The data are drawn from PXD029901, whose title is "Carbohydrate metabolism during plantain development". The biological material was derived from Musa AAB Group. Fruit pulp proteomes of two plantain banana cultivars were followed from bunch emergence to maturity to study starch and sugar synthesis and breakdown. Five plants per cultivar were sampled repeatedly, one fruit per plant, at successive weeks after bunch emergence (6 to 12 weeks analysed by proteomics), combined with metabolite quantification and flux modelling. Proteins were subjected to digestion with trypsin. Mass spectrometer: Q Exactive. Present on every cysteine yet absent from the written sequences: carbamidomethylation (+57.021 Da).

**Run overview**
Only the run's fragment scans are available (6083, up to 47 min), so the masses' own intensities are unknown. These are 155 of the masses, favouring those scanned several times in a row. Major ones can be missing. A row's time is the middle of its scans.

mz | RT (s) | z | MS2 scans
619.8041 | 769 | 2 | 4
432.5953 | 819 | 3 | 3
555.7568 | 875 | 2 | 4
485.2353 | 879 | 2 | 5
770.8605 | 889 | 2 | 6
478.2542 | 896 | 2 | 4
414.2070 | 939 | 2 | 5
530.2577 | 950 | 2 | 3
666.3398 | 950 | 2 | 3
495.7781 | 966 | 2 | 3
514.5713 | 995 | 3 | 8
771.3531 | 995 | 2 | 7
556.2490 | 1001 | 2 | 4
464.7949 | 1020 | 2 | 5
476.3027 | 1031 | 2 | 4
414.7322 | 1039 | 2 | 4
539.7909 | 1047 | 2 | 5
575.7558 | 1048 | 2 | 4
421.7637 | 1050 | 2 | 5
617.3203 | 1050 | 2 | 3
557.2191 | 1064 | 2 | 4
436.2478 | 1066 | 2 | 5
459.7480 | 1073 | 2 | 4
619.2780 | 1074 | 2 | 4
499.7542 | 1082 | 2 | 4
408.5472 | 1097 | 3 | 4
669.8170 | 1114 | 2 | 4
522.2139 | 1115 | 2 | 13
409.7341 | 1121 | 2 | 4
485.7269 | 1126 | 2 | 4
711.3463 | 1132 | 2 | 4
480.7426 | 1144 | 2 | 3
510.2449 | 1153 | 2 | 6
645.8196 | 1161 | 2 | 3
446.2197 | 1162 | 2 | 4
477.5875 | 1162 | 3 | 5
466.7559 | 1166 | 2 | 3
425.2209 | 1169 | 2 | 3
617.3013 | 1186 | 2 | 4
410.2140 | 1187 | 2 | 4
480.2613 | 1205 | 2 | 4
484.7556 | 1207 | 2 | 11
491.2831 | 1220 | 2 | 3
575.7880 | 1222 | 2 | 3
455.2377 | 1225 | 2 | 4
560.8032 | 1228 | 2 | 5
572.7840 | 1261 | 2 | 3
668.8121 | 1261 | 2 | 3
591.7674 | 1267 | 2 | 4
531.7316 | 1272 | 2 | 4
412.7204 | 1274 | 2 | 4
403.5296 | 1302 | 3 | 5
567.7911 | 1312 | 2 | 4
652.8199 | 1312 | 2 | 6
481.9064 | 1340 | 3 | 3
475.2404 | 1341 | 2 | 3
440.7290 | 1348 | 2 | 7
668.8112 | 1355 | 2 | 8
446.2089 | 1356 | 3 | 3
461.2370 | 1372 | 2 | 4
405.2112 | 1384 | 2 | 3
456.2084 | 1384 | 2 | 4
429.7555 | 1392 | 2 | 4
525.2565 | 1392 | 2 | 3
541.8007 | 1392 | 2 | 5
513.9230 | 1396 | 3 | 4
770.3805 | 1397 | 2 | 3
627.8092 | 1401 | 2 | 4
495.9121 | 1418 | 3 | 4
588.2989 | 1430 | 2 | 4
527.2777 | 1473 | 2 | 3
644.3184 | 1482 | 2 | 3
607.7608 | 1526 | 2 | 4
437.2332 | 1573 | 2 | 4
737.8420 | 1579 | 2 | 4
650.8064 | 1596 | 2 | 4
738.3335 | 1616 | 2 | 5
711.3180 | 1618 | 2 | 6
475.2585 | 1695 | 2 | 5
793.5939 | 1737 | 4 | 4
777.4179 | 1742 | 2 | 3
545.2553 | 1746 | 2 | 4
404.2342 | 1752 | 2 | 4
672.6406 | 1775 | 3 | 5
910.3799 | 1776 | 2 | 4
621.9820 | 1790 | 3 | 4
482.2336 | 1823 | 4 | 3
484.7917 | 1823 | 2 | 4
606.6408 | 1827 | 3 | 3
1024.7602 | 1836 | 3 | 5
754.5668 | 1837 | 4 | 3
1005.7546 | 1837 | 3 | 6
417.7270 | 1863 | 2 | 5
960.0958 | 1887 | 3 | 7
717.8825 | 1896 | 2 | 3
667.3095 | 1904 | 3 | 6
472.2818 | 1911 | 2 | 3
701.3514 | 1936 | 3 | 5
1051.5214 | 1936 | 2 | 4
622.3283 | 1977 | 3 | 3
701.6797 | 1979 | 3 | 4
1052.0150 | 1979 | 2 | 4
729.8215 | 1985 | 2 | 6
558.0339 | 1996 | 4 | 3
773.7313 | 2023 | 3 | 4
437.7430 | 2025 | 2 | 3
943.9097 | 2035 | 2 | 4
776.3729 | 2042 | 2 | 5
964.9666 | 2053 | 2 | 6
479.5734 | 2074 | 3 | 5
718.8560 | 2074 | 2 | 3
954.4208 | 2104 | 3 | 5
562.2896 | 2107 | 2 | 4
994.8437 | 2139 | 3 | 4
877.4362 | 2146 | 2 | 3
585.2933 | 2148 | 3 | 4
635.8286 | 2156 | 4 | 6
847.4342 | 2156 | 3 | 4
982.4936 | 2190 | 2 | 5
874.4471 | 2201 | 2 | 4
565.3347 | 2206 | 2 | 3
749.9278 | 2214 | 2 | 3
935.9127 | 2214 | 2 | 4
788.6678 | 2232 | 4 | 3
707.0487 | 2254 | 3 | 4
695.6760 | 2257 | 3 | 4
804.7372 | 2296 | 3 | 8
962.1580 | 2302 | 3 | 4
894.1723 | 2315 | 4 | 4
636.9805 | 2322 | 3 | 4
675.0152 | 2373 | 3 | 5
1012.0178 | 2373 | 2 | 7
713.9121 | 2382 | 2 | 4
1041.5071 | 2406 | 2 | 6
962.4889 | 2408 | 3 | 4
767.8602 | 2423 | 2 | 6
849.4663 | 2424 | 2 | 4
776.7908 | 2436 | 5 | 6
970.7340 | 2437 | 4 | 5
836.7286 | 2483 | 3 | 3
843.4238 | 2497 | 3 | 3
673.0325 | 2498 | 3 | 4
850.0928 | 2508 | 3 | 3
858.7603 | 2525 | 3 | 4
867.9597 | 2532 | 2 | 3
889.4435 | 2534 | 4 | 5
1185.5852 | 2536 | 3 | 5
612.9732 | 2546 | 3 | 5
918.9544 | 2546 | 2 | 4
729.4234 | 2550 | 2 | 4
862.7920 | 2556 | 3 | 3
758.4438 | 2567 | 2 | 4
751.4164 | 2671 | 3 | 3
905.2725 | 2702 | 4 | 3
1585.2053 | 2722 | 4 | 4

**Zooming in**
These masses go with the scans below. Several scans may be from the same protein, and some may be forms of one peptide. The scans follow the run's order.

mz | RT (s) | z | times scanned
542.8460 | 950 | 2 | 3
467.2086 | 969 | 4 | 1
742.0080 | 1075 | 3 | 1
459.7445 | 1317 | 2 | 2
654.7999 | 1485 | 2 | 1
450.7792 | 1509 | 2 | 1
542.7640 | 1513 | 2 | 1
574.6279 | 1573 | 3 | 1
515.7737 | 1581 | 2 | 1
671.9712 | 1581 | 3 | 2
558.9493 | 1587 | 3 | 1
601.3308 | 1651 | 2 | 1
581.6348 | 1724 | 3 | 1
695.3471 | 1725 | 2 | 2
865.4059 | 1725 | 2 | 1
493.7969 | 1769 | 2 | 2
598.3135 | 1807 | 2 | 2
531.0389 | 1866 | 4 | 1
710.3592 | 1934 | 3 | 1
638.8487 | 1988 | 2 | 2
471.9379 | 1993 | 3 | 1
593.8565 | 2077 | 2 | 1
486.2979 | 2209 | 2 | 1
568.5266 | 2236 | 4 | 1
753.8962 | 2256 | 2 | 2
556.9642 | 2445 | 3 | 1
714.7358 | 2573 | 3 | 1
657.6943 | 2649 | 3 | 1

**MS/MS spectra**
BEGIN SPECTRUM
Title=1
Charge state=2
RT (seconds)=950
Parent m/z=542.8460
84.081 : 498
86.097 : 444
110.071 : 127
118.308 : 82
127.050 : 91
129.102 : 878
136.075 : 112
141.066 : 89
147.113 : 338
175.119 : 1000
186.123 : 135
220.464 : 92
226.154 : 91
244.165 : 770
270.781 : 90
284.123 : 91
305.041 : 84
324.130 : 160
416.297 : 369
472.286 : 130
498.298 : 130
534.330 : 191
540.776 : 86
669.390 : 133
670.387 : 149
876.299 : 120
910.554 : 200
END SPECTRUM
Possible peptides: not identified

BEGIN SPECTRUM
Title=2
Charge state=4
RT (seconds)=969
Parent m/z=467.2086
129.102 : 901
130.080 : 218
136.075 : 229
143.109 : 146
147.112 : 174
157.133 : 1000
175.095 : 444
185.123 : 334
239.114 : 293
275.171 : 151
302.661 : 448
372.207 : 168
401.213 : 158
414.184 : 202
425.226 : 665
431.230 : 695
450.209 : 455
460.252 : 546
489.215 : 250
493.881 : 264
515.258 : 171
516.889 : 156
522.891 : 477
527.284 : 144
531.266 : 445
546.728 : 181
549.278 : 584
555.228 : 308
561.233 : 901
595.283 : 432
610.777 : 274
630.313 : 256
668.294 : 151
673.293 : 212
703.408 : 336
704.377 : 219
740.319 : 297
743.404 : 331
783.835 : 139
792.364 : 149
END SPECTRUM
Possible peptides:
#1 ALDSGSDKDEEDSEGRR, probability 0.99
Source protein: a variant or close relative of (wild Malaysian banana) hypothetical protein (GSMUA_342730.1, A0A804K4K5, Musa acuminata)
Explained peaks: 157.13 (a2), 302.66 (y5^2+), 489.22 (y8^2+), 493.88 (y13^3+), 522.89 (y14^3+), 546.73 (y9^2+), 561.23 (y15^3+), 610.78 (y10^2+), 668.29 (y11^2+), 740.32 (y13^2+), 783.84 (y14^2+)

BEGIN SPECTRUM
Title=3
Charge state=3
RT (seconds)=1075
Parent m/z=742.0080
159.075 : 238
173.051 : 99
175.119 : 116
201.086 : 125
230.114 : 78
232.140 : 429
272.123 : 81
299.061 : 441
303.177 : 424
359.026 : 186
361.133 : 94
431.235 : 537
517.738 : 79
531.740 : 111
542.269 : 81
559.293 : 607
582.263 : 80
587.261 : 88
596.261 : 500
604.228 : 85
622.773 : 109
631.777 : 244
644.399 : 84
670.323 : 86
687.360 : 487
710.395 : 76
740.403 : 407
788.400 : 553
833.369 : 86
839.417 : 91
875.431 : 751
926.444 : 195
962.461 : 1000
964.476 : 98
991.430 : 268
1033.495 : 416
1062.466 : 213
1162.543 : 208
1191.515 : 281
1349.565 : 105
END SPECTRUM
Possible peptides:
#1 TGSDENKTSAAEASSTQQQAGR, probability 0.99
Source protein: (wild Malaysian banana) hypothetical protein (GSMUA_342730.1, A0A804K4K5, Musa acuminata)
Explained peaks: 159.08 (b2), 175.12 (y1), 201.09 (internal AE), 230.11 (internal TQ), 232.14 (y2), 272.12 (internal AAE), 303.18 (y3), 361.13 (b4), 431.24 (y4), 531.74 (b11^2+), 542.27 (y5-17), 559.29 (y5), 596.26 (b12^2+), 622.77 (b13-18^2+), 631.78 (b13^2+), 670.32 (y6-17), 687.36 (y6), 788.40 (y7), 833.37 (b8), 875.43 (y8), 962.46 (y9), 991.43 (b10), 1033.50 (y10), 1062.47 (b11), 1162.54 (y11), 1191.52 (b12), 1349.57 (b14)

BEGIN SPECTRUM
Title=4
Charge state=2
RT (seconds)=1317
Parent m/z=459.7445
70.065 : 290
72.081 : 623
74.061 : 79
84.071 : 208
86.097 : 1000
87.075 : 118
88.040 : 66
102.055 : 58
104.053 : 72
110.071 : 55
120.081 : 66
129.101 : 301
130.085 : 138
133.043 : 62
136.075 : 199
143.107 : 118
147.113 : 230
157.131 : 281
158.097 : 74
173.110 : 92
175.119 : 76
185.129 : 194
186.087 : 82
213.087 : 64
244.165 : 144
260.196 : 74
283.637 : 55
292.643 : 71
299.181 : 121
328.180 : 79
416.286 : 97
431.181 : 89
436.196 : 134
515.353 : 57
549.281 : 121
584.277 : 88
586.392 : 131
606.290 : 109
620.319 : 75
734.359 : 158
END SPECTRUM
Possible peptides:
#1 LANAITCR, probability 0.99
Source protein: (wild Malaysian banana) hypothetical protein (GSMUA_00290.1, A0A8D7BCV8, Musa acuminata)
Explained peaks: 74.06 (Imm-T), 86.10 (Imm-L/I), 133.04 (Imm-C(cam)), 157.13 (a2), 175.12 (y1), 185.13 (b2), 436.20 (y3), 549.28 (y4), 620.32 (y5), 734.36 (y6)

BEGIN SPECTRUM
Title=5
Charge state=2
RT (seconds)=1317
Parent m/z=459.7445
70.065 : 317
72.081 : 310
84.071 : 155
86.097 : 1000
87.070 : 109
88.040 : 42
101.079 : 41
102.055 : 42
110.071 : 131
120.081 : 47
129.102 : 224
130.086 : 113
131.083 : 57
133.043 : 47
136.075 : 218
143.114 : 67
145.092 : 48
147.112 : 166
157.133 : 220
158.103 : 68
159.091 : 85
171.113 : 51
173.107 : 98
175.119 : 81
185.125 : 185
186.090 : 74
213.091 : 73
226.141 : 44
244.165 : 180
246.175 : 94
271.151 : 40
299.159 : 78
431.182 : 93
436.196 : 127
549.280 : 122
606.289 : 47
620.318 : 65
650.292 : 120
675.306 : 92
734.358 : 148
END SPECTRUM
The same precursor as scan 4 and at about the same time. Shared peaks include that scan's b2, y1, y3, y4, y5 and y6.
Possible peptides:
#1 LANAITCR, probability 0.99
Source protein: (wild Malaysian banana) hypothetical protein (GSMUA_00290.1, A0A8D7BCV8, Musa acuminata)
Explained peaks: 86.10 (Imm-L/I), 133.04 (Imm-C(cam)), 157.13 (a2), 175.12 (y1), 185.13 (b2), 436.20 (y3), 549.28 (y4), 620.32 (y5), 734.36 (y6)

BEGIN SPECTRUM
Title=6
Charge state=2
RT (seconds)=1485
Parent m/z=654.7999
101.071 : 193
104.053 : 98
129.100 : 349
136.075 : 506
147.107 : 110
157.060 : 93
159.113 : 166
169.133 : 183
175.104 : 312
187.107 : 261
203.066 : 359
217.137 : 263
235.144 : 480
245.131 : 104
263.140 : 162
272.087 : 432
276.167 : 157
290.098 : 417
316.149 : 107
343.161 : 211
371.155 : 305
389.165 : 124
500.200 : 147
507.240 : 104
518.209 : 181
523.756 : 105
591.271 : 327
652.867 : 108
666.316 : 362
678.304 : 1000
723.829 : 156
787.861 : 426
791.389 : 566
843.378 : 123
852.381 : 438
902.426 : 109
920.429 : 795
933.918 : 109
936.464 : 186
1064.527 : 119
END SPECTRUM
Possible peptides:
#1 SDSVEISGEETR, probability 0.99
Source protein: (wild Malaysian banana) hypothetical protein (GSMUA_340750.1, A0A804K3U3, Musa acuminata)
Explained peaks: 159.11 (internal SV-28), 187.11 (internal SV), 203.07 (b2), 272.09 (b3-18), 276.17 (y2), 290.10 (b3), 316.15 (internal SVE), 371.16 (b4-18), 389.17 (b4), 500.20 (b5-18), 518.21 (b5), 591.27 (y5), 678.30 (y6), 791.39 (y7), 902.43 (y8-18), 920.43 (y8)

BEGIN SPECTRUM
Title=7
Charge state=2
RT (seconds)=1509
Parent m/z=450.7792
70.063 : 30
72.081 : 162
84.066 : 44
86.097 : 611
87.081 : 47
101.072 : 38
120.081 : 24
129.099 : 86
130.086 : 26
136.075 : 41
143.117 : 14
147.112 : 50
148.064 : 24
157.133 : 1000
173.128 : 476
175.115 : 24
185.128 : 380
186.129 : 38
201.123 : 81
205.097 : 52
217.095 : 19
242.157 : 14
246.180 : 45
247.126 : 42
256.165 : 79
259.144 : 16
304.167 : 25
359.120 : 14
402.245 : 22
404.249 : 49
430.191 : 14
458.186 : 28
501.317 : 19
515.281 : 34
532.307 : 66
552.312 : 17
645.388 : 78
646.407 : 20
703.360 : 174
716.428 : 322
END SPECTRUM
Possible peptides:
#1 AIALQGTVK, probability 0.99
Source protein: (wild Malaysian banana) hypothetical protein (GSMUA_136680.1, A0A804IVT3, Musa acuminata)
Explained peaks: 72.08 (Imm-V), 86.10 (Imm-L/I), 101.07 (Imm-Q), 130.09 (y1-17), 147.11 (y1), 157.13 (a2), 173.13 (internal TV-28), 185.13 (b2), 186.13 (b2 isotope), 201.12 (internal TV), 246.18 (y2), 256.17 (b3), 404.25 (y4), 515.28 (y5-17), 532.31 (y5), 645.39 (y6), 716.43 (y7)

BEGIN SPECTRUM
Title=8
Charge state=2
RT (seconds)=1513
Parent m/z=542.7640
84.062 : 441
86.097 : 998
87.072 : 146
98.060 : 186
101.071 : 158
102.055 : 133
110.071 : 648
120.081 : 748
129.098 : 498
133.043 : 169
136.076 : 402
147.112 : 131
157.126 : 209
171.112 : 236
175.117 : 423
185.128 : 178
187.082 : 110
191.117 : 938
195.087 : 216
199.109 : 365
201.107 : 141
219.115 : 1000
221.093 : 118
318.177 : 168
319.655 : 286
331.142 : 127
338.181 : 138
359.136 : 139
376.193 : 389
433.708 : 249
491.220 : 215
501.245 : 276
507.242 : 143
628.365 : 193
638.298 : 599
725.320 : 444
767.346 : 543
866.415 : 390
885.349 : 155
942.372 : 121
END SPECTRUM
Possible peptides:
#1 AFVEHYYR, probability 0.99
Source protein: (wild Malaysian banana) hypothetical protein (GSMUA_153790.1, A0A804JDR3, Musa acuminata)
Explained peaks: 102.06 (Imm-E), 110.07 (Imm-H), 120.08 (Imm-F), 136.08 (Imm-Y), 175.12 (y1), 191.12 (a2), 219.12 (b2), 318.18 (b3), 319.66 (y4^2+), 338.18 (y2), 433.71 (y6^2+), 501.25 (y3), 507.24 (y7^2+), 638.30 (y4), 767.35 (y5), 866.42 (y6)

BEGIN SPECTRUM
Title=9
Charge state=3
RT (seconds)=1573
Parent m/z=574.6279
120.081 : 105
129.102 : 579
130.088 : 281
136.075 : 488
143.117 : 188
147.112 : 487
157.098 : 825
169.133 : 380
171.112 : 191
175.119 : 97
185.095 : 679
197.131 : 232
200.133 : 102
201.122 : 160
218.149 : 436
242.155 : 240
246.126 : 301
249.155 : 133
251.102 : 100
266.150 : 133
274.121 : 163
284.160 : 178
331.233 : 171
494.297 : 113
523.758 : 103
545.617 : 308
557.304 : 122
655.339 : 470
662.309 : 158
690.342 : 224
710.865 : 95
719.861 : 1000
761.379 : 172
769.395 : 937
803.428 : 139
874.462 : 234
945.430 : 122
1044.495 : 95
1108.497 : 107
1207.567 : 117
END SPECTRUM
Possible peptides:
#1 SPVESTREENVYLAK, probability 0.99
Source protein: (wild Malaysian banana) hypothetical protein (GSMUA_329220.1, A0A804L0R0, Musa acuminata)
Explained peaks: 129.10 (y1-18), 130.09 (y1-17), 136.08 (Imm-Y), 147.11 (y1), 157.10 (a2), 201.12 (y2-17), 218.15 (y2), 266.15 (b3-18), 284.16 (b3), 331.23 (y3), 494.30 (y4), 545.62 (y14^3+), 655.34 (y11^2+), 719.86 (y12^2+), 769.40 (y13^2+)

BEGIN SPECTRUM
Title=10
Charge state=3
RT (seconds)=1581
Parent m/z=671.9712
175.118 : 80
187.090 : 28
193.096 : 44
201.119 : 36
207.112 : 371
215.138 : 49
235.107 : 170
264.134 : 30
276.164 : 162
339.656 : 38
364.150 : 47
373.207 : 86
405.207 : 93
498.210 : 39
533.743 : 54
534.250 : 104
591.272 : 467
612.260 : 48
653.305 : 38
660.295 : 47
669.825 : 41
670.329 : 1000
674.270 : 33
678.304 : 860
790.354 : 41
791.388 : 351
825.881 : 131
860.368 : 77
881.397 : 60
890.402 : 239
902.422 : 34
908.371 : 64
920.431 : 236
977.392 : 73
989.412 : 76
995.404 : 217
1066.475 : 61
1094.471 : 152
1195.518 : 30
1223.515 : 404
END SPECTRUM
Against scan 6, the neutral mass is about 705.31 Da heavier. Recurring here: that scan's y2, y5, y6, y7 and y8. Moved by the same mass: scan 6's b2 to 908.37 (b8 here), b3 to 995.40 (b9 here), b4 to 1094.47 (b10 here), b5 to 1223.52 (b11 here).
Possible peptides:
#1 AYEADRSDSVEISGEETR, probability 0.99
Source protein: (wild Malaysian banana) hypothetical protein (GSMUA_340750.1, A0A804K3U3, Musa acuminata)
Explained peaks: 175.12 (y1), 207.11 (a2), 235.11 (b2), 276.16 (y2), 339.66 (y6^2+), 364.15 (b3), 405.21 (y3), 498.21 (b9^2+), 534.25 (y4), 591.27 (y5), 612.26 (b11^2+), 660.30 (y6-18), 678.30 (y6), 790.35 (y14^2+), 791.39 (y7), 825.88 (y15^2+), 881.40 (y16-18^2+), 890.40 (y16^2+), 902.42 (y8-18), 908.37 (b8), 920.43 (y8), 977.39 (b9-18), 995.40 (b9), 1066.48 (a10), 1094.47 (b10), 1195.52 (a11), 1223.52 (b11)

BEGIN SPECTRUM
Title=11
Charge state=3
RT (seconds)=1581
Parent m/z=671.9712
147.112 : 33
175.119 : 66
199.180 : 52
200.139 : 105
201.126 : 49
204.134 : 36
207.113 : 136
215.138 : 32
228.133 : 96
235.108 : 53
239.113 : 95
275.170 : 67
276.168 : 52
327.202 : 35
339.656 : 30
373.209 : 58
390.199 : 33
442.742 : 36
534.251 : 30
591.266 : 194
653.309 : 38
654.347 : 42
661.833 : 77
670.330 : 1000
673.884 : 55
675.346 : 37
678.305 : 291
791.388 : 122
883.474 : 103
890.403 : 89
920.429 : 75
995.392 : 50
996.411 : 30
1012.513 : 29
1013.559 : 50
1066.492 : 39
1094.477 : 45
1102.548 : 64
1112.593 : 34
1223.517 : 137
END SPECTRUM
Same precursor as scan 10 and at about the same time. Shared peaks include scan 10's y2, y4, y5, y6, y6^2+, y7, y8 and y16^2+.
Possible peptides:
#1 AYEADRSDSVEISGEETR, probability 0.99
Source protein: (wild Malaysian banana) hypothetical protein (GSMUA_340750.1, A0A804K3U3, Musa acuminata)
Explained peaks: 175.12 (y1), 207.11 (a2), 235.11 (b2), 276.17 (y2), 339.66 (y6^2+), 534.25 (y4), 591.27 (y5), 678.31 (y6), 791.39 (y7), 890.40 (y16^2+), 920.43 (y8), 1094.48 (b10), 1223.52 (b11)

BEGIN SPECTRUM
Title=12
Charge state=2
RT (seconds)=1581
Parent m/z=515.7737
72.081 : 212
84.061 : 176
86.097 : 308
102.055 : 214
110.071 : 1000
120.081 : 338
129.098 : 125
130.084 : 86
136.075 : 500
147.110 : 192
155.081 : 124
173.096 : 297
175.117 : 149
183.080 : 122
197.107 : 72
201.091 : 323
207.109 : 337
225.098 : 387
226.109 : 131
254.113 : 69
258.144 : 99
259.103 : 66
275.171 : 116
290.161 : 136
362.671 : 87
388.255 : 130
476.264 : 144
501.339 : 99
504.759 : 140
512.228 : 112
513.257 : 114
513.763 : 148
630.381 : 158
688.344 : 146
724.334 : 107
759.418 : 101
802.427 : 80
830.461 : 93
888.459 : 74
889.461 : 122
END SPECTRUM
Possible peptides:
#1 EAAEEILQK, probability 0.99
Source protein: (wild Malaysian banana) hypothetical protein (GSMUA_00290.1, A0A8D7BCV8, Musa acuminata)
Explained peaks: 86.10 (Imm-L/I), 102.06 (a1), 130.08 (y1-17), 147.11 (y1), 254.11 (b3-18), 258.14 (y2-17), 275.17 (y2), 388.26 (y3), 501.34 (y4), 630.38 (y5), 759.42 (y6), 830.46 (y7)

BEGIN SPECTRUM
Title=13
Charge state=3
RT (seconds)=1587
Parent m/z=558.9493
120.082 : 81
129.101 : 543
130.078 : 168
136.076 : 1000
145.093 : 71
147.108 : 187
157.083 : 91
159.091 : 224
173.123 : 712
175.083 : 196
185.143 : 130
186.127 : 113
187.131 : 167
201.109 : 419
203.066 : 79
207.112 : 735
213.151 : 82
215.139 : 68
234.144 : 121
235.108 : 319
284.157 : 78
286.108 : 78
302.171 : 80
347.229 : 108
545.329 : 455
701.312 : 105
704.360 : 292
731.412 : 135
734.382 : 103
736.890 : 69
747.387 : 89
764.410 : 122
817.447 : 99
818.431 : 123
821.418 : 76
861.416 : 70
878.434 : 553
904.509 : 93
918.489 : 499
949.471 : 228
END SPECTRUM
Possible peptides:
#1 DSTGKPDDKWPTISK, probability 0.90
Source protein: (wild Malaysian banana) hypothetical protein (GSMUA_136680.1, A0A804IVT3, Musa acuminata)
Explained peaks: 129.10 (y1-18), 159.09 (Imm-W), 203.07 (b2), 234.14 (y2), 347.23 (y3), 545.33 (y5), 701.31 (b7), 731.41 (y6), 736.89 (y13^2+)

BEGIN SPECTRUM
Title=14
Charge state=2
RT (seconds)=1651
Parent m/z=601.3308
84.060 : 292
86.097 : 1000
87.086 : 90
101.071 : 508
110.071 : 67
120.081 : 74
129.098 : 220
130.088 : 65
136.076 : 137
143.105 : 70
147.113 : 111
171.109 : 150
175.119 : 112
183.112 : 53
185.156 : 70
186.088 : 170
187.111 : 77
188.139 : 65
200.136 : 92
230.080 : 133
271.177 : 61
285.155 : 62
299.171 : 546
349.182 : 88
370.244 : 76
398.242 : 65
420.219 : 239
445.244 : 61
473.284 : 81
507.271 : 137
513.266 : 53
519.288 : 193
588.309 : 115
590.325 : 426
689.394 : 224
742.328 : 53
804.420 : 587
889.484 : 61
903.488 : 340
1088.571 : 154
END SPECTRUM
Possible peptides:
#1 IGQVDVAVASSR, probability 0.99
Source protein: (wild Malaysian banana) hypothetical protein (GSMUA_00290.1, A0A8D7BCV8, Musa acuminata)
Explained peaks: 86.10 (Imm-L/I), 101.07 (Imm-Q), 175.12 (y1), 186.09 (internal GQ), 271.18 (a3), 285.16 (internal GQV), 299.17 (b3), 349.18 (y3), 370.24 (a4), 398.24 (b4), 420.22 (y4), 507.27 (y10-18^2+), 513.27 (b5), 519.29 (y5), 590.33 (y6), 689.39 (y7), 804.42 (y8), 903.49 (y9), 1088.57 (y11)

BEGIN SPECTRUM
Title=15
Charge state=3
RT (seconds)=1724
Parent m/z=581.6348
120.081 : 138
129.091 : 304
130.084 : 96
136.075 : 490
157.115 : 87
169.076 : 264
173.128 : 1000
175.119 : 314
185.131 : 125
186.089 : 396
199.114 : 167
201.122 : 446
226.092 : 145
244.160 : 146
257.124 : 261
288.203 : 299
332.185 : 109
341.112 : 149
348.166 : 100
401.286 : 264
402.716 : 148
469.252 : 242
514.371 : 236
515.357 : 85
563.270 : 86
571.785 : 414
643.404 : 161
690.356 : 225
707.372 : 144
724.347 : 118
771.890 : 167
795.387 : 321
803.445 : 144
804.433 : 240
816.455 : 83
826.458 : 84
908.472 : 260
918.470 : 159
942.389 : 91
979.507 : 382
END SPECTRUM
Possible peptides:
#1 TVYPAEQQMLIHQGK, probability 0.90
Source protein: Ubiquitin receptor RAD23 (GSMUA_257960.1, A0A8D6ZVS2, Musa acuminata)
Explained peaks: 130.08 (y1-17), 136.08 (Imm-Y), 173.13 (a2), 201.12 (b2), 469.25 (y4), 690.36 (y12^2+), 771.89 (y13^2+), 826.46 (y7)

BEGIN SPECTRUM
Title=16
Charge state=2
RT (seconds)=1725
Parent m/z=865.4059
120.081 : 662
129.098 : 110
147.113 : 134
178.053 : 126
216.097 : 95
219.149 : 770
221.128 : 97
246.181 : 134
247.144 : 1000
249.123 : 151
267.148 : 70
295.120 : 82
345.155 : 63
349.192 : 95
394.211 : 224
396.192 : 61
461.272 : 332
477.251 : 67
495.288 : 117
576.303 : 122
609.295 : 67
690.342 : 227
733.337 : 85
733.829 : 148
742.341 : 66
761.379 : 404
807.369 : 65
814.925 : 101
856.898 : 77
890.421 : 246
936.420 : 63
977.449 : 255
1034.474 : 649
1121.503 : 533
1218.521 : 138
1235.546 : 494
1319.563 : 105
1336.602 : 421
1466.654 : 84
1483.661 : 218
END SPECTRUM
Possible peptides:
#1 VFFTNSGSEANDSQVK, probability 0.99
Source protein: 4-aminobutyrate--pyruvate transaminase (A0A804IZA4, Musa acuminata)
Explained peaks: 120.08 (Imm-F), 147.11 (y1), 216.10 (internal TN), 219.15 (a2), 221.13 (internal FT-28), 246.18 (y2), 247.14 (b2), 249.12 (internal FT), 394.21 (b3), 396.19 (internal FFT), 461.27 (y4), 477.25 (b4-18), 576.30 (y5), 609.30 (b5), 690.34 (y6), 733.34 (y14-18^2+), 733.83 (y14-17^2+), 742.34 (y14^2+), 761.38 (y7), 856.90 (precursor-17^2+), 890.42 (y8), 977.45 (y9), 1034.47 (y10), 1121.50 (y11), 1218.52 (y12-17), 1235.55 (y12), 1319.56 (y13-17), 1336.60 (y13), 1466.65 (y14-17), 1483.66 (y14)

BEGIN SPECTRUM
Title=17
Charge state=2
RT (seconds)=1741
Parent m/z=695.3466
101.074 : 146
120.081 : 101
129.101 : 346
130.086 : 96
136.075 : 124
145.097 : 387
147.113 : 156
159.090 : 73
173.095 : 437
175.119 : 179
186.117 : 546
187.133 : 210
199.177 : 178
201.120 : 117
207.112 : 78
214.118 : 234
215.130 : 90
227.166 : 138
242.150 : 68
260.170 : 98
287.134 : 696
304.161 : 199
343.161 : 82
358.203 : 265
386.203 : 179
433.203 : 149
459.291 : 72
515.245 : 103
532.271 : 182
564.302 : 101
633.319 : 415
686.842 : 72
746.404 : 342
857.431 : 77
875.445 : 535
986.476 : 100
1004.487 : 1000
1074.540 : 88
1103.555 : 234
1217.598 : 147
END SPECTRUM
Possible peptides:
#1 TANVEELTVEER, probability 0.99
Source protein: (wild Malaysian banana) hypothetical protein (GSMUA_329220.1, A0A804L0R0, Musa acuminata)
Explained peaks: 145.10 (a2), 175.12 (y1), 214.12 (internal NV), 287.13 (b3), 304.16 (y2), 343.16 (internal NVE), 386.20 (b4), 433.20 (y3), 515.25 (b5), 532.27 (y4), 633.32 (y5), 746.40 (y6), 857.43 (y7-18), 875.45 (y7), 986.48 (y8-18), 1004.49 (y8), 1103.56 (y9), 1217.60 (y10)

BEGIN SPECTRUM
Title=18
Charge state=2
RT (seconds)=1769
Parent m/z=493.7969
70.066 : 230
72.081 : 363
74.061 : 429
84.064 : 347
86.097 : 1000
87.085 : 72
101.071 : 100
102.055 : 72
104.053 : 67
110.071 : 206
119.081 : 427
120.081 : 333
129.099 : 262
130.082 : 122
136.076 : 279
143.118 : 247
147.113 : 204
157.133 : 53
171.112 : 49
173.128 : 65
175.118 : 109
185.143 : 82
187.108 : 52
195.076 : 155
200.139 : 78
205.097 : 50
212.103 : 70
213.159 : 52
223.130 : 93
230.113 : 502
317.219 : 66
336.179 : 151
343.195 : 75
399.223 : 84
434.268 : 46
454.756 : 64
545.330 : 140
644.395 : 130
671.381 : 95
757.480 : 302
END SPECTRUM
Possible peptides:
#1 TQLVLDAVK, probability 0.99
Source protein: (wild Malaysian banana) hypothetical protein (GSMUA_136680.1, A0A804IVT3, Musa acuminata)
Explained peaks: 72.08 (Imm-V), 74.06 (a1), 86.10 (Imm-L/I), 101.07 (Imm-Q), 143.12 (internal AV-28), 147.11 (y1), 171.11 (internal AV), 212.10 (b2-18), 213.16 (internal LV), 230.11 (b2), 317.22 (y3), 343.20 (b3), 399.22 (internal VLDA), 434.27 (y8-18^2+), 545.33 (y5), 644.40 (y6), 757.48 (y7)

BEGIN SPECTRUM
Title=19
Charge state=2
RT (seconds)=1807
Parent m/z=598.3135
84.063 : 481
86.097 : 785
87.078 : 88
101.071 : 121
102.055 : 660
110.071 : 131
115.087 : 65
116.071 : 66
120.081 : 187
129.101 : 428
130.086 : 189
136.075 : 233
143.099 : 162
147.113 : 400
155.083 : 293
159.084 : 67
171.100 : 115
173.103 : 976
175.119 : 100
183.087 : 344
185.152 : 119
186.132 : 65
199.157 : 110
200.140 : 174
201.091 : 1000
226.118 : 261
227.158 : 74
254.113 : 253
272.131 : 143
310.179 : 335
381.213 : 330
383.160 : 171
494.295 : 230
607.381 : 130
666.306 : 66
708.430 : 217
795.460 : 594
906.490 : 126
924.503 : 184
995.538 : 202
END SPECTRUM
Possible peptides:
#1 EAAESTLLAYK, probability 0.99
Source protein: (wild Malaysian banana) hypothetical protein (GSMUA_329220.1, A0A804L0R0, Musa acuminata)
Explained peaks: 86.10 (Imm-L/I), 102.06 (a1), 129.10 (y1-18), 130.09 (y1-17), 136.08 (Imm-Y), 147.11 (y1), 254.11 (b3-18), 310.18 (y2), 381.21 (y3), 383.16 (b4-18), 494.30 (y4), 607.38 (y5), 708.43 (y6), 795.46 (y7), 906.49 (y8-18), 924.50 (y8), 995.54 (y9)

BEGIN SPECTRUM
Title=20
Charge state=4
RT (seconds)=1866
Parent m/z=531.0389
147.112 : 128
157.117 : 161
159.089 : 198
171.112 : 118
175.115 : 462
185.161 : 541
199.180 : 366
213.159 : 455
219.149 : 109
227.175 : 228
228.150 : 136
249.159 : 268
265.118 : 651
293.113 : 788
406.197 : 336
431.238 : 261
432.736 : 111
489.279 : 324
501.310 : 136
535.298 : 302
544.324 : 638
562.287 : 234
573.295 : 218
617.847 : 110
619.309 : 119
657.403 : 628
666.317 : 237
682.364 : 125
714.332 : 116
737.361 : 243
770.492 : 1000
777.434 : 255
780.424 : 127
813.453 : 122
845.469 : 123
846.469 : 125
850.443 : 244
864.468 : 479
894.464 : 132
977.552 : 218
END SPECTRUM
Possible peptides:
#1 LYGVEPVESAVLSGGKPGPHK, probability 0.90
Source protein: Cysteine synthase (A0A804KNV8, Musa acuminata)
Explained peaks: 147.11 (y1), 249.16 (a2), 432.74 (y9^2+), 489.28 (y10^2+), 535.30 (y5), 562.29 (b5), 617.85 (y13^2+), 682.36 (y14^2+), 777.43 (y8), 780.42 (y16^2+), 864.47 (y9), 977.55 (y10)

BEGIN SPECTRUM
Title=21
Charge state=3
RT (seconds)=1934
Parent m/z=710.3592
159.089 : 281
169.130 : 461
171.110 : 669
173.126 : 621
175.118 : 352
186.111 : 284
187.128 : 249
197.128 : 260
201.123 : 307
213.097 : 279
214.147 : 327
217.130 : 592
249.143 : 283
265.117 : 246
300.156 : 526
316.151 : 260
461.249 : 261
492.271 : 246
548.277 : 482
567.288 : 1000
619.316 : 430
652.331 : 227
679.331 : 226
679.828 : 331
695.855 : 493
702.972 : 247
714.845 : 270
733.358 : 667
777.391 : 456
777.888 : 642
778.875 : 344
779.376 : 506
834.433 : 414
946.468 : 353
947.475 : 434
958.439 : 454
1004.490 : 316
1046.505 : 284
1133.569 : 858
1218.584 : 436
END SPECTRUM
Possible peptides:
#1 AVEYLYSGIPDHAEAAPVAR, probability 0.90
Source protein: Ubiquitin receptor RAD23 (GSMUA_257960.1, A0A8D6ZVS2, Musa acuminata)
Explained peaks: 171.11 (b2), 175.12 (y1), 300.16 (b3), 461.25 (y9^2+), 567.29 (y11^2+), 695.86 (y14^2+), 777.39 (y15^2+), 777.89 (y15^2+ isotope), 1133.57 (y11)

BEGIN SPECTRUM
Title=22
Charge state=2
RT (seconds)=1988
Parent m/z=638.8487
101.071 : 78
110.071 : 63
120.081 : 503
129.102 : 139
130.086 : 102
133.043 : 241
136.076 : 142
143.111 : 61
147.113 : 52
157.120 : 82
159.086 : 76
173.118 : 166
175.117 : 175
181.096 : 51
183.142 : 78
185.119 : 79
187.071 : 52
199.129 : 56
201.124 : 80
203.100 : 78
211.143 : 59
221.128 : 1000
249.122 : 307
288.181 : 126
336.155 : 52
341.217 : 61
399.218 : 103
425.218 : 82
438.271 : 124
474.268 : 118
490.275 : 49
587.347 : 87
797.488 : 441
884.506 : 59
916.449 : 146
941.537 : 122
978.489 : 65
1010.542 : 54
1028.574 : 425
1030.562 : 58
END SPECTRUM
Possible peptides:
#1 TFSGSPIIGEIR, probability 0.99
Source protein: 4-aminobutyrate--pyruvate transaminase (A0A804IZA4, Musa acuminata)
Explained peaks: 120.08 (Imm-F), 175.12 (y1), 187.07 (internal GE), 211.14 (internal PI), 221.13 (a2), 249.12 (b2), 336.16 (b3), 474.27 (y4), 587.35 (y5), 797.49 (y7), 884.51 (y8), 941.54 (y9), 1028.57 (y10)

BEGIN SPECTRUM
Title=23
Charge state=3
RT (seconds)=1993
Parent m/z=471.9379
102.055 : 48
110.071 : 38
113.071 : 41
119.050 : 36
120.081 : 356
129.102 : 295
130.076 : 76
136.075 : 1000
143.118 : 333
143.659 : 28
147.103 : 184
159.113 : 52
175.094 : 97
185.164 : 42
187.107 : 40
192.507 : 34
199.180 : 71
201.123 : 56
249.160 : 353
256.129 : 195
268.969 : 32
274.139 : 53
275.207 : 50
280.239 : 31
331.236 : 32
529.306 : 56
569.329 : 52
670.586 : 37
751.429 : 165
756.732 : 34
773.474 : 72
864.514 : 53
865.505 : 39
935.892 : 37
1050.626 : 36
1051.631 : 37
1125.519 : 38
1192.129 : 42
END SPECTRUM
Possible peptides:
#1 YLSSVLFESIKK, probability 0.90
Source protein: Cysteine synthase (A0A804KNV8, Musa acuminata)
Explained peaks: 102.06 (Imm-E), 120.08 (Imm-F), 129.10 (y1-18), 136.08 (Imm-Y), 159.11 (internal SV-28), 187.11 (internal SV), 201.12 (internal LS), 249.16 (a2), 256.13 (internal SSV-18), 274.14 (internal SSV), 275.21 (y2), 569.33 (y10^2+), 751.43 (y6), 864.51 (y7), 1050.63 (y9), 1051.63 (y9 isotope)

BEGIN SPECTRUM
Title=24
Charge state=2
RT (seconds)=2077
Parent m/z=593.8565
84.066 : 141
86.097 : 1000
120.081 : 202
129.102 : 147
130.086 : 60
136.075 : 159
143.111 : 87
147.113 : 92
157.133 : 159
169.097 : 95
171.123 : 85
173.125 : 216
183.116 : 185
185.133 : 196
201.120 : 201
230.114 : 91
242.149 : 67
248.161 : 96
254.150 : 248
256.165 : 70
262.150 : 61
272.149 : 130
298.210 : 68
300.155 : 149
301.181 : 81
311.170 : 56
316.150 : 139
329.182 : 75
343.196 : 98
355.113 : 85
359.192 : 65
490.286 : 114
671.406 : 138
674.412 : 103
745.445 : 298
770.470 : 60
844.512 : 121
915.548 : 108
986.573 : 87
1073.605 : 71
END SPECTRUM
Possible peptides:
#1 LSAAVAAILETK, probability 0.99
Source protein: (wild Malaysian banana) hypothetical protein (GSMUA_75510.1, A0A8D7B8Q3, Musa acuminata)
Explained peaks: 86.10 (Imm-L/I), 129.10 (y1-18), 130.09 (y1-17), 147.11 (y1), 183.12 (b2-18), 201.12 (b2), 230.11 (internal SAA), 242.15 (internal AAV), 248.16 (y2), 254.15 (b3-18), 256.17 (internal AAI), 298.21 (internal AIL), 329.18 (internal SAAV), 343.20 (b4), 359.19 (y3-18), 490.29 (y4), 674.41 (y6), 745.45 (y7), 844.51 (y8), 915.55 (y9), 986.57 (y10), 1073.61 (y11)

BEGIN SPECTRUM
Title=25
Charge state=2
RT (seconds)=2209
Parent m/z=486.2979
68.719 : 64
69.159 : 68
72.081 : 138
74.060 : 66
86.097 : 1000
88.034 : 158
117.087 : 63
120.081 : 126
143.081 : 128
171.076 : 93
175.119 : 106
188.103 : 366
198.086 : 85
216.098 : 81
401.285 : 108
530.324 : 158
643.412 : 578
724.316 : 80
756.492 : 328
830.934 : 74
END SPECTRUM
Possible peptides:
#1 NTLLELLR, probability 0.99
Source protein: Glucose-1-phosphate adenylyltransferase (GSMUA_108270.1, A0A8D7F550, Musa acuminata)
Explained peaks: 74.06 (Imm-T), 86.10 (Imm-L/I), 175.12 (y1), 188.10 (a2), 198.09 (b2-18), 216.10 (b2), 401.29 (y3), 530.32 (y4), 643.41 (y5), 756.49 (y6)

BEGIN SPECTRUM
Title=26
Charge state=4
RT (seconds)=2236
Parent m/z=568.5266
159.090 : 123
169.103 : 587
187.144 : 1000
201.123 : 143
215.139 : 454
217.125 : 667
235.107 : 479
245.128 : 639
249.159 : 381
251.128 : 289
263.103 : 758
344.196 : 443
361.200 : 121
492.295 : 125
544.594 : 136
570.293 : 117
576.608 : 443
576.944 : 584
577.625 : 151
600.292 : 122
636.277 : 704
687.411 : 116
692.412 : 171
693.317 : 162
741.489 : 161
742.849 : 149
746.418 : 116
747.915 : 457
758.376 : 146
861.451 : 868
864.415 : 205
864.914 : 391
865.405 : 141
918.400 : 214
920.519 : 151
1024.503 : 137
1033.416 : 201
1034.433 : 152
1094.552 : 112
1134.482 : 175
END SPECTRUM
Possible peptides:
#1 FDLPAPFVLHTDCPHYWR, probability 0.99
Source protein: 4-aminobutyrate--pyruvate transaminase (A0A804IZA4, Musa acuminata)
Explained peaks: 159.09 (Imm-W), 235.11 (a2), 263.10 (b2), 344.20 (internal PFV), 361.20 (y2), 576.61 (y13^3+), 576.94 (y13^3+ isotope), 600.29 (y14^3+), 636.28 (y9^2+), 758.38 (y5), 864.42 (y13^2+), 864.91 (y13^2+ isotope), 865.41 (b15-18^2+), 918.40 (y6), 1033.42 (y7), 1134.48 (y8)

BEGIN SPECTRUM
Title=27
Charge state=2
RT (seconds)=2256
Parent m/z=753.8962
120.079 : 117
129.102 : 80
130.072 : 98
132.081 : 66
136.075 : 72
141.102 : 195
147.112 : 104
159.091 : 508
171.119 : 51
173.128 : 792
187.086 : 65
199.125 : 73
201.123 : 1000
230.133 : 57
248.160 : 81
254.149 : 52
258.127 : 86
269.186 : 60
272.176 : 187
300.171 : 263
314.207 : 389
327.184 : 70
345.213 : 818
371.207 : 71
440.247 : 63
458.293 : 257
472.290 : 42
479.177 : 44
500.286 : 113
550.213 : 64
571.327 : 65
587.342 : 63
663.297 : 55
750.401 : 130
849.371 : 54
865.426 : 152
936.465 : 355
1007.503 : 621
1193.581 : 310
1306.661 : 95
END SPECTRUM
Possible peptides:
#1 SILWAADYELPTK, probability 0.99
Source protein: (wild Malaysian banana) hypothetical protein (GSMUA_136680.1, A0A804IVT3, Musa acuminata)
Explained peaks: 129.10 (y1-18), 136.08 (Imm-Y), 147.11 (y1), 159.09 (Imm-W), 173.13 (a2), 201.12 (b2), 248.16 (y2), 272.18 (internal LW-28), 300.17 (internal LW), 314.21 (b3), 345.21 (y3), 371.21 (internal LWA), 458.29 (y4), 472.29 (a4), 479.18 (internal ADYE), 500.29 (b4), 571.33 (b5), 587.34 (y5), 750.40 (y6), 865.43 (y7), 936.47 (y8), 1007.50 (y9), 1193.58 (y10), 1306.66 (y11)

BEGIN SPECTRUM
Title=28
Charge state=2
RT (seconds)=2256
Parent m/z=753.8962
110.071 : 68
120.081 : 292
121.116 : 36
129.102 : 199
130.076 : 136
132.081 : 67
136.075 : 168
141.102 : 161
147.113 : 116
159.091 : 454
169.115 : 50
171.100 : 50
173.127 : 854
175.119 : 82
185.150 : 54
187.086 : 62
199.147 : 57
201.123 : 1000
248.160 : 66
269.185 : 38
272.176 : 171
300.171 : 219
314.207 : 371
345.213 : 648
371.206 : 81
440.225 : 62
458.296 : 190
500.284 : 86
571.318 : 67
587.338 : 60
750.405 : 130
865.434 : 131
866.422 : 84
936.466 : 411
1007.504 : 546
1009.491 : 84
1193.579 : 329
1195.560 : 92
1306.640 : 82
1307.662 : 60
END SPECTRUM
The same precursor as scan 27 and at about the same time. The peaks in common include scan 27's y3, y4, y5, y6, y7, y8, y9 and y10.
Possible peptides:
#1 SILWAADYELPTK, probability 0.99
Source protein: (wild Malaysian banana) hypothetical protein (GSMUA_136680.1, A0A804IVT3, Musa acuminata)
Explained peaks: 129.10 (y1-18), 136.08 (Imm-Y), 147.11 (y1), 159.09 (Imm-W), 173.13 (a2), 201.12 (b2), 248.16 (y2), 272.18 (internal LW-28), 300.17 (internal LW), 314.21 (b3), 345.21 (y3), 371.21 (internal LWA), 458.30 (y4), 500.28 (b4), 571.32 (b5), 587.34 (y5), 750.41 (y6), 865.43 (y7), 936.47 (y8), 1007.50 (y9), 1193.58 (y10)

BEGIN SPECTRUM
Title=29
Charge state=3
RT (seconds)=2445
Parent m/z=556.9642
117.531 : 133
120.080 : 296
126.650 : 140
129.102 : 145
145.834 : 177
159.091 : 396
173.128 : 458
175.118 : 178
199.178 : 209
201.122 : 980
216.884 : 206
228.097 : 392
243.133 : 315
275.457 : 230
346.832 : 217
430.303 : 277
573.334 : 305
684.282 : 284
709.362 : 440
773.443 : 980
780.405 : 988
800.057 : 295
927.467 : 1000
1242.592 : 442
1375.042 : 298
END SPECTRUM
Possible peptides:
#1 ISLLEWFANEYKR, probability 0.99
Source protein: (wild Malaysian banana) hypothetical protein (GSMUA_343230.1, A0A804K4S5, Musa acuminata)
Explained peaks: 120.08 (Imm-F), 159.09 (Imm-W), 173.13 (a2), 175.12 (y1), 201.12 (b2), 243.13 (internal LE), 709.36 (y5), 780.41 (y6), 927.47 (y7), 1242.59 (y9)

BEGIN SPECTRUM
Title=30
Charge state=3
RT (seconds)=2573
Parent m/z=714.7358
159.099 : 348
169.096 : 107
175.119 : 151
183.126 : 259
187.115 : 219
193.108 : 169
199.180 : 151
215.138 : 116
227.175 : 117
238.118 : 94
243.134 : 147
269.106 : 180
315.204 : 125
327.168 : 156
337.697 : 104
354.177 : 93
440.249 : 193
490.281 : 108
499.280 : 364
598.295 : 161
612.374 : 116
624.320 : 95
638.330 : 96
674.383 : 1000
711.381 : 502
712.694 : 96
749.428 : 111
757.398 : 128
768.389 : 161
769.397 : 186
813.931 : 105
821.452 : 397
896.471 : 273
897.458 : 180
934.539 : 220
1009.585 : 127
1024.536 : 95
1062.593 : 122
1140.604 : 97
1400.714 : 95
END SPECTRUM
Possible peptides:
#1 SVASIILGGGPGAQLFPLTSTR, probability 0.90
Source protein: Glucose-1-phosphate adenylyltransferase (GSMUA_108270.1, A0A8D7F550, Musa acuminata)
Explained peaks: 169.10 (b2-18), 175.12 (y1), 327.17 (b4-18), 337.70 (y6^2+), 354.18 (internal PGAQ), 440.25 (b5-18), 674.38 (y6), 821.45 (y7), 934.54 (y8), 1062.59 (y9)

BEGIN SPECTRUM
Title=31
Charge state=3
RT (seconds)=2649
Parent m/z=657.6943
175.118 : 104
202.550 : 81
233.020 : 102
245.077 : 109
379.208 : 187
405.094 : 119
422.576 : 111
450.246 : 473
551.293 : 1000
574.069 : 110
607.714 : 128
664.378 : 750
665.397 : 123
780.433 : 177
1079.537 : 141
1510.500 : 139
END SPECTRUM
Possible peptides:
#1 KYDILFIADEVITAFGR, probability 0.90
Source protein: 4-aminobutyrate--pyruvate transaminase (A0A804IZA4, Musa acuminata)
Explained peaks: 175.12 (y1), 245.08 (internal DE), 379.21 (y3), 450.25 (y4), 551.29 (y5), 664.38 (y6), 780.43 (b6)

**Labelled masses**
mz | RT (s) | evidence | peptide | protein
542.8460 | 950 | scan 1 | unknown | -
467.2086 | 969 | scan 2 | ALDSGSDKDEEDSEGRR | a variant or close relative of (wild Malaysian banana) hypothetical protein (A0A804K4K5)
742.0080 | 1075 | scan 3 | TGSDENKTSAAEASSTQQQAGR | (wild Malaysian banana) hypothetical protein (A0A804K4K5)
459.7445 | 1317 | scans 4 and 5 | LANAITCR | (wild Malaysian banana) hypothetical protein (A0A8D7BCV8)
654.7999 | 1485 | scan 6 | SDSVEISGEETR | (wild Malaysian banana) hypothetical protein (A0A804K3U3)
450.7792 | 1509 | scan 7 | AIALQGTVK | (wild Malaysian banana) hypothetical protein (A0A804IVT3)
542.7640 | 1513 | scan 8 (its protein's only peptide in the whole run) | AFVEHYYR | (wild Malaysian banana) hypothetical protein (A0A804JDR3) (rests on one peptide)
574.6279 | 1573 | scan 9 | SPVESTREENVYLAK | (wild Malaysian banana) hypothetical protein (A0A804L0R0)
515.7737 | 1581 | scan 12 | EAAEEILQK | (wild Malaysian banana) hypothetical protein (A0A8D7BCV8)
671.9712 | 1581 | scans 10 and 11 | AYEADRSDSVEISGEETR | (wild Malaysian banana) hypothetical protein (A0A804K3U3)
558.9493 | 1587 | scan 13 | DSTGKPDDKWPTISK | (wild Malaysian banana) hypothetical protein (A0A804IVT3)
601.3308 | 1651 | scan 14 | IGQVDVAVASSR | (wild Malaysian banana) hypothetical protein (A0A8D7BCV8)
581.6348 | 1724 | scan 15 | TVYPAEQQMLIHQGK | Ubiquitin receptor RAD23 (A0A8D6ZVS2)
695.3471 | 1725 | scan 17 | TANVEELTVEER | (wild Malaysian banana) hypothetical protein (A0A804L0R0)
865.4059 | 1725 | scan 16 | VFFTNSGSEANDSQVK | 4-aminobutyrate--pyruvate transaminase (A0A804IZA4)
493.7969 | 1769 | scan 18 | TQLVLDAVK | (wild Malaysian banana) hypothetical protein (A0A804IVT3)
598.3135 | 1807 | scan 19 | EAAESTLLAYK | (wild Malaysian banana) hypothetical protein (A0A804L0R0)
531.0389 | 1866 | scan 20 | LYGVEPVESAVLSGGKPGPHK | Cysteine synthase (A0A804KNV8)
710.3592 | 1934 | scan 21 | AVEYLYSGIPDHAEAAPVAR | Ubiquitin receptor RAD23 (A0A8D6ZVS2)
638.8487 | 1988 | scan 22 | TFSGSPIIGEIR | 4-aminobutyrate--pyruvate transaminase (A0A804IZA4)
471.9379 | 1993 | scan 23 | YLSSVLFESIKK | Cysteine synthase (A0A804KNV8)
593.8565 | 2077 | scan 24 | LSAAVAAILETK | (wild Malaysian banana) hypothetical protein (A0A8D7B8Q3)
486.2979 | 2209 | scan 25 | NTLLELLR | Glucose-1-phosphate adenylyltransferase (A0A8D7F550)
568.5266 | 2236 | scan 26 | FDLPAPFVLHTDCPHYWR | 4-aminobutyrate--pyruvate transaminase (A0A804IZA4)
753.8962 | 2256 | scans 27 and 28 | SILWAADYELPTK | (wild Malaysian banana) hypothetical protein (A0A804IVT3)
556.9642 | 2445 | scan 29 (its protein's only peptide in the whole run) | ISLLEWFANEYKR | (wild Malaysian banana) hypothetical protein (A0A804K4S5) (rests on one peptide)
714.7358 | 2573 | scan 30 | SVASIILGGGPGAQLFPLTSTR | Glucose-1-phosphate adenylyltransferase (A0A8D7F550)
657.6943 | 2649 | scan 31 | KYDILFIADEVITAFGR | 4-aminobutyrate--pyruvate transaminase (A0A804IZA4)

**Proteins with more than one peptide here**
- Scans 2 and 3: 2 peptides of (wild Malaysian banana) hypothetical protein (GSMUA_342730.1, A0A804K4K5, Musa acuminata) or of its close relatives.
- Scans 4, 5, 12 and 14: 3 peptides of (wild Malaysian banana) hypothetical protein (GSMUA_00290.1, A0A8D7BCV8, Musa acuminata). These scans cover residues 77-97 and 182-189 of its 506 residues.
- Scans 6, 10 and 11: 2 peptides of (wild Malaysian banana) hypothetical protein (GSMUA_340750.1, A0A804K3U3, Musa acuminata). These scans cover residues 82-99 of its 399 residues.
- Scans 7, 13, 18, 27 and 28: 4 peptides of (wild Malaysian banana) hypothetical protein (GSMUA_136680.1, A0A804IVT3, Musa acuminata). These scans cover residues 200-221, 328-342 and 344-352 of its 366 residues.
- Scans 9, 17 and 19: 3 peptides of (wild Malaysian banana) hypothetical protein (GSMUA_329220.1, A0A804L0R0, Musa acuminata). These scans cover residues 2-16, 37-48 and 149-159 of its 260 residues.
- Scans 15 and 21: 2 peptides of Ubiquitin receptor RAD23 (GSMUA_257960.1, A0A8D6ZVS2, Musa acuminata). These scans cover residues 37-51 and 214-233 of its 410 residues.
- Scans 16, 22, 26 and 31: 4 peptides of 4-aminobutyrate--pyruvate transaminase (A0A804IZA4, Musa acuminata). These scans cover residues 154-169, 213-230, 292-308 and 406-417 of its 505 residues.
- Scans 20 and 23: 2 peptides of Cysteine synthase (A0A804KNV8, Musa acuminata). These scans cover residues 204-224 and 304-315 of its 324 residues.
- Scans 25 and 30: 2 peptides of Glucose-1-phosphate adenylyltransferase (GSMUA_108270.1, A0A8D7F550, Musa acuminata). These scans cover residues 104-125 and 329-336 of its 540 residues.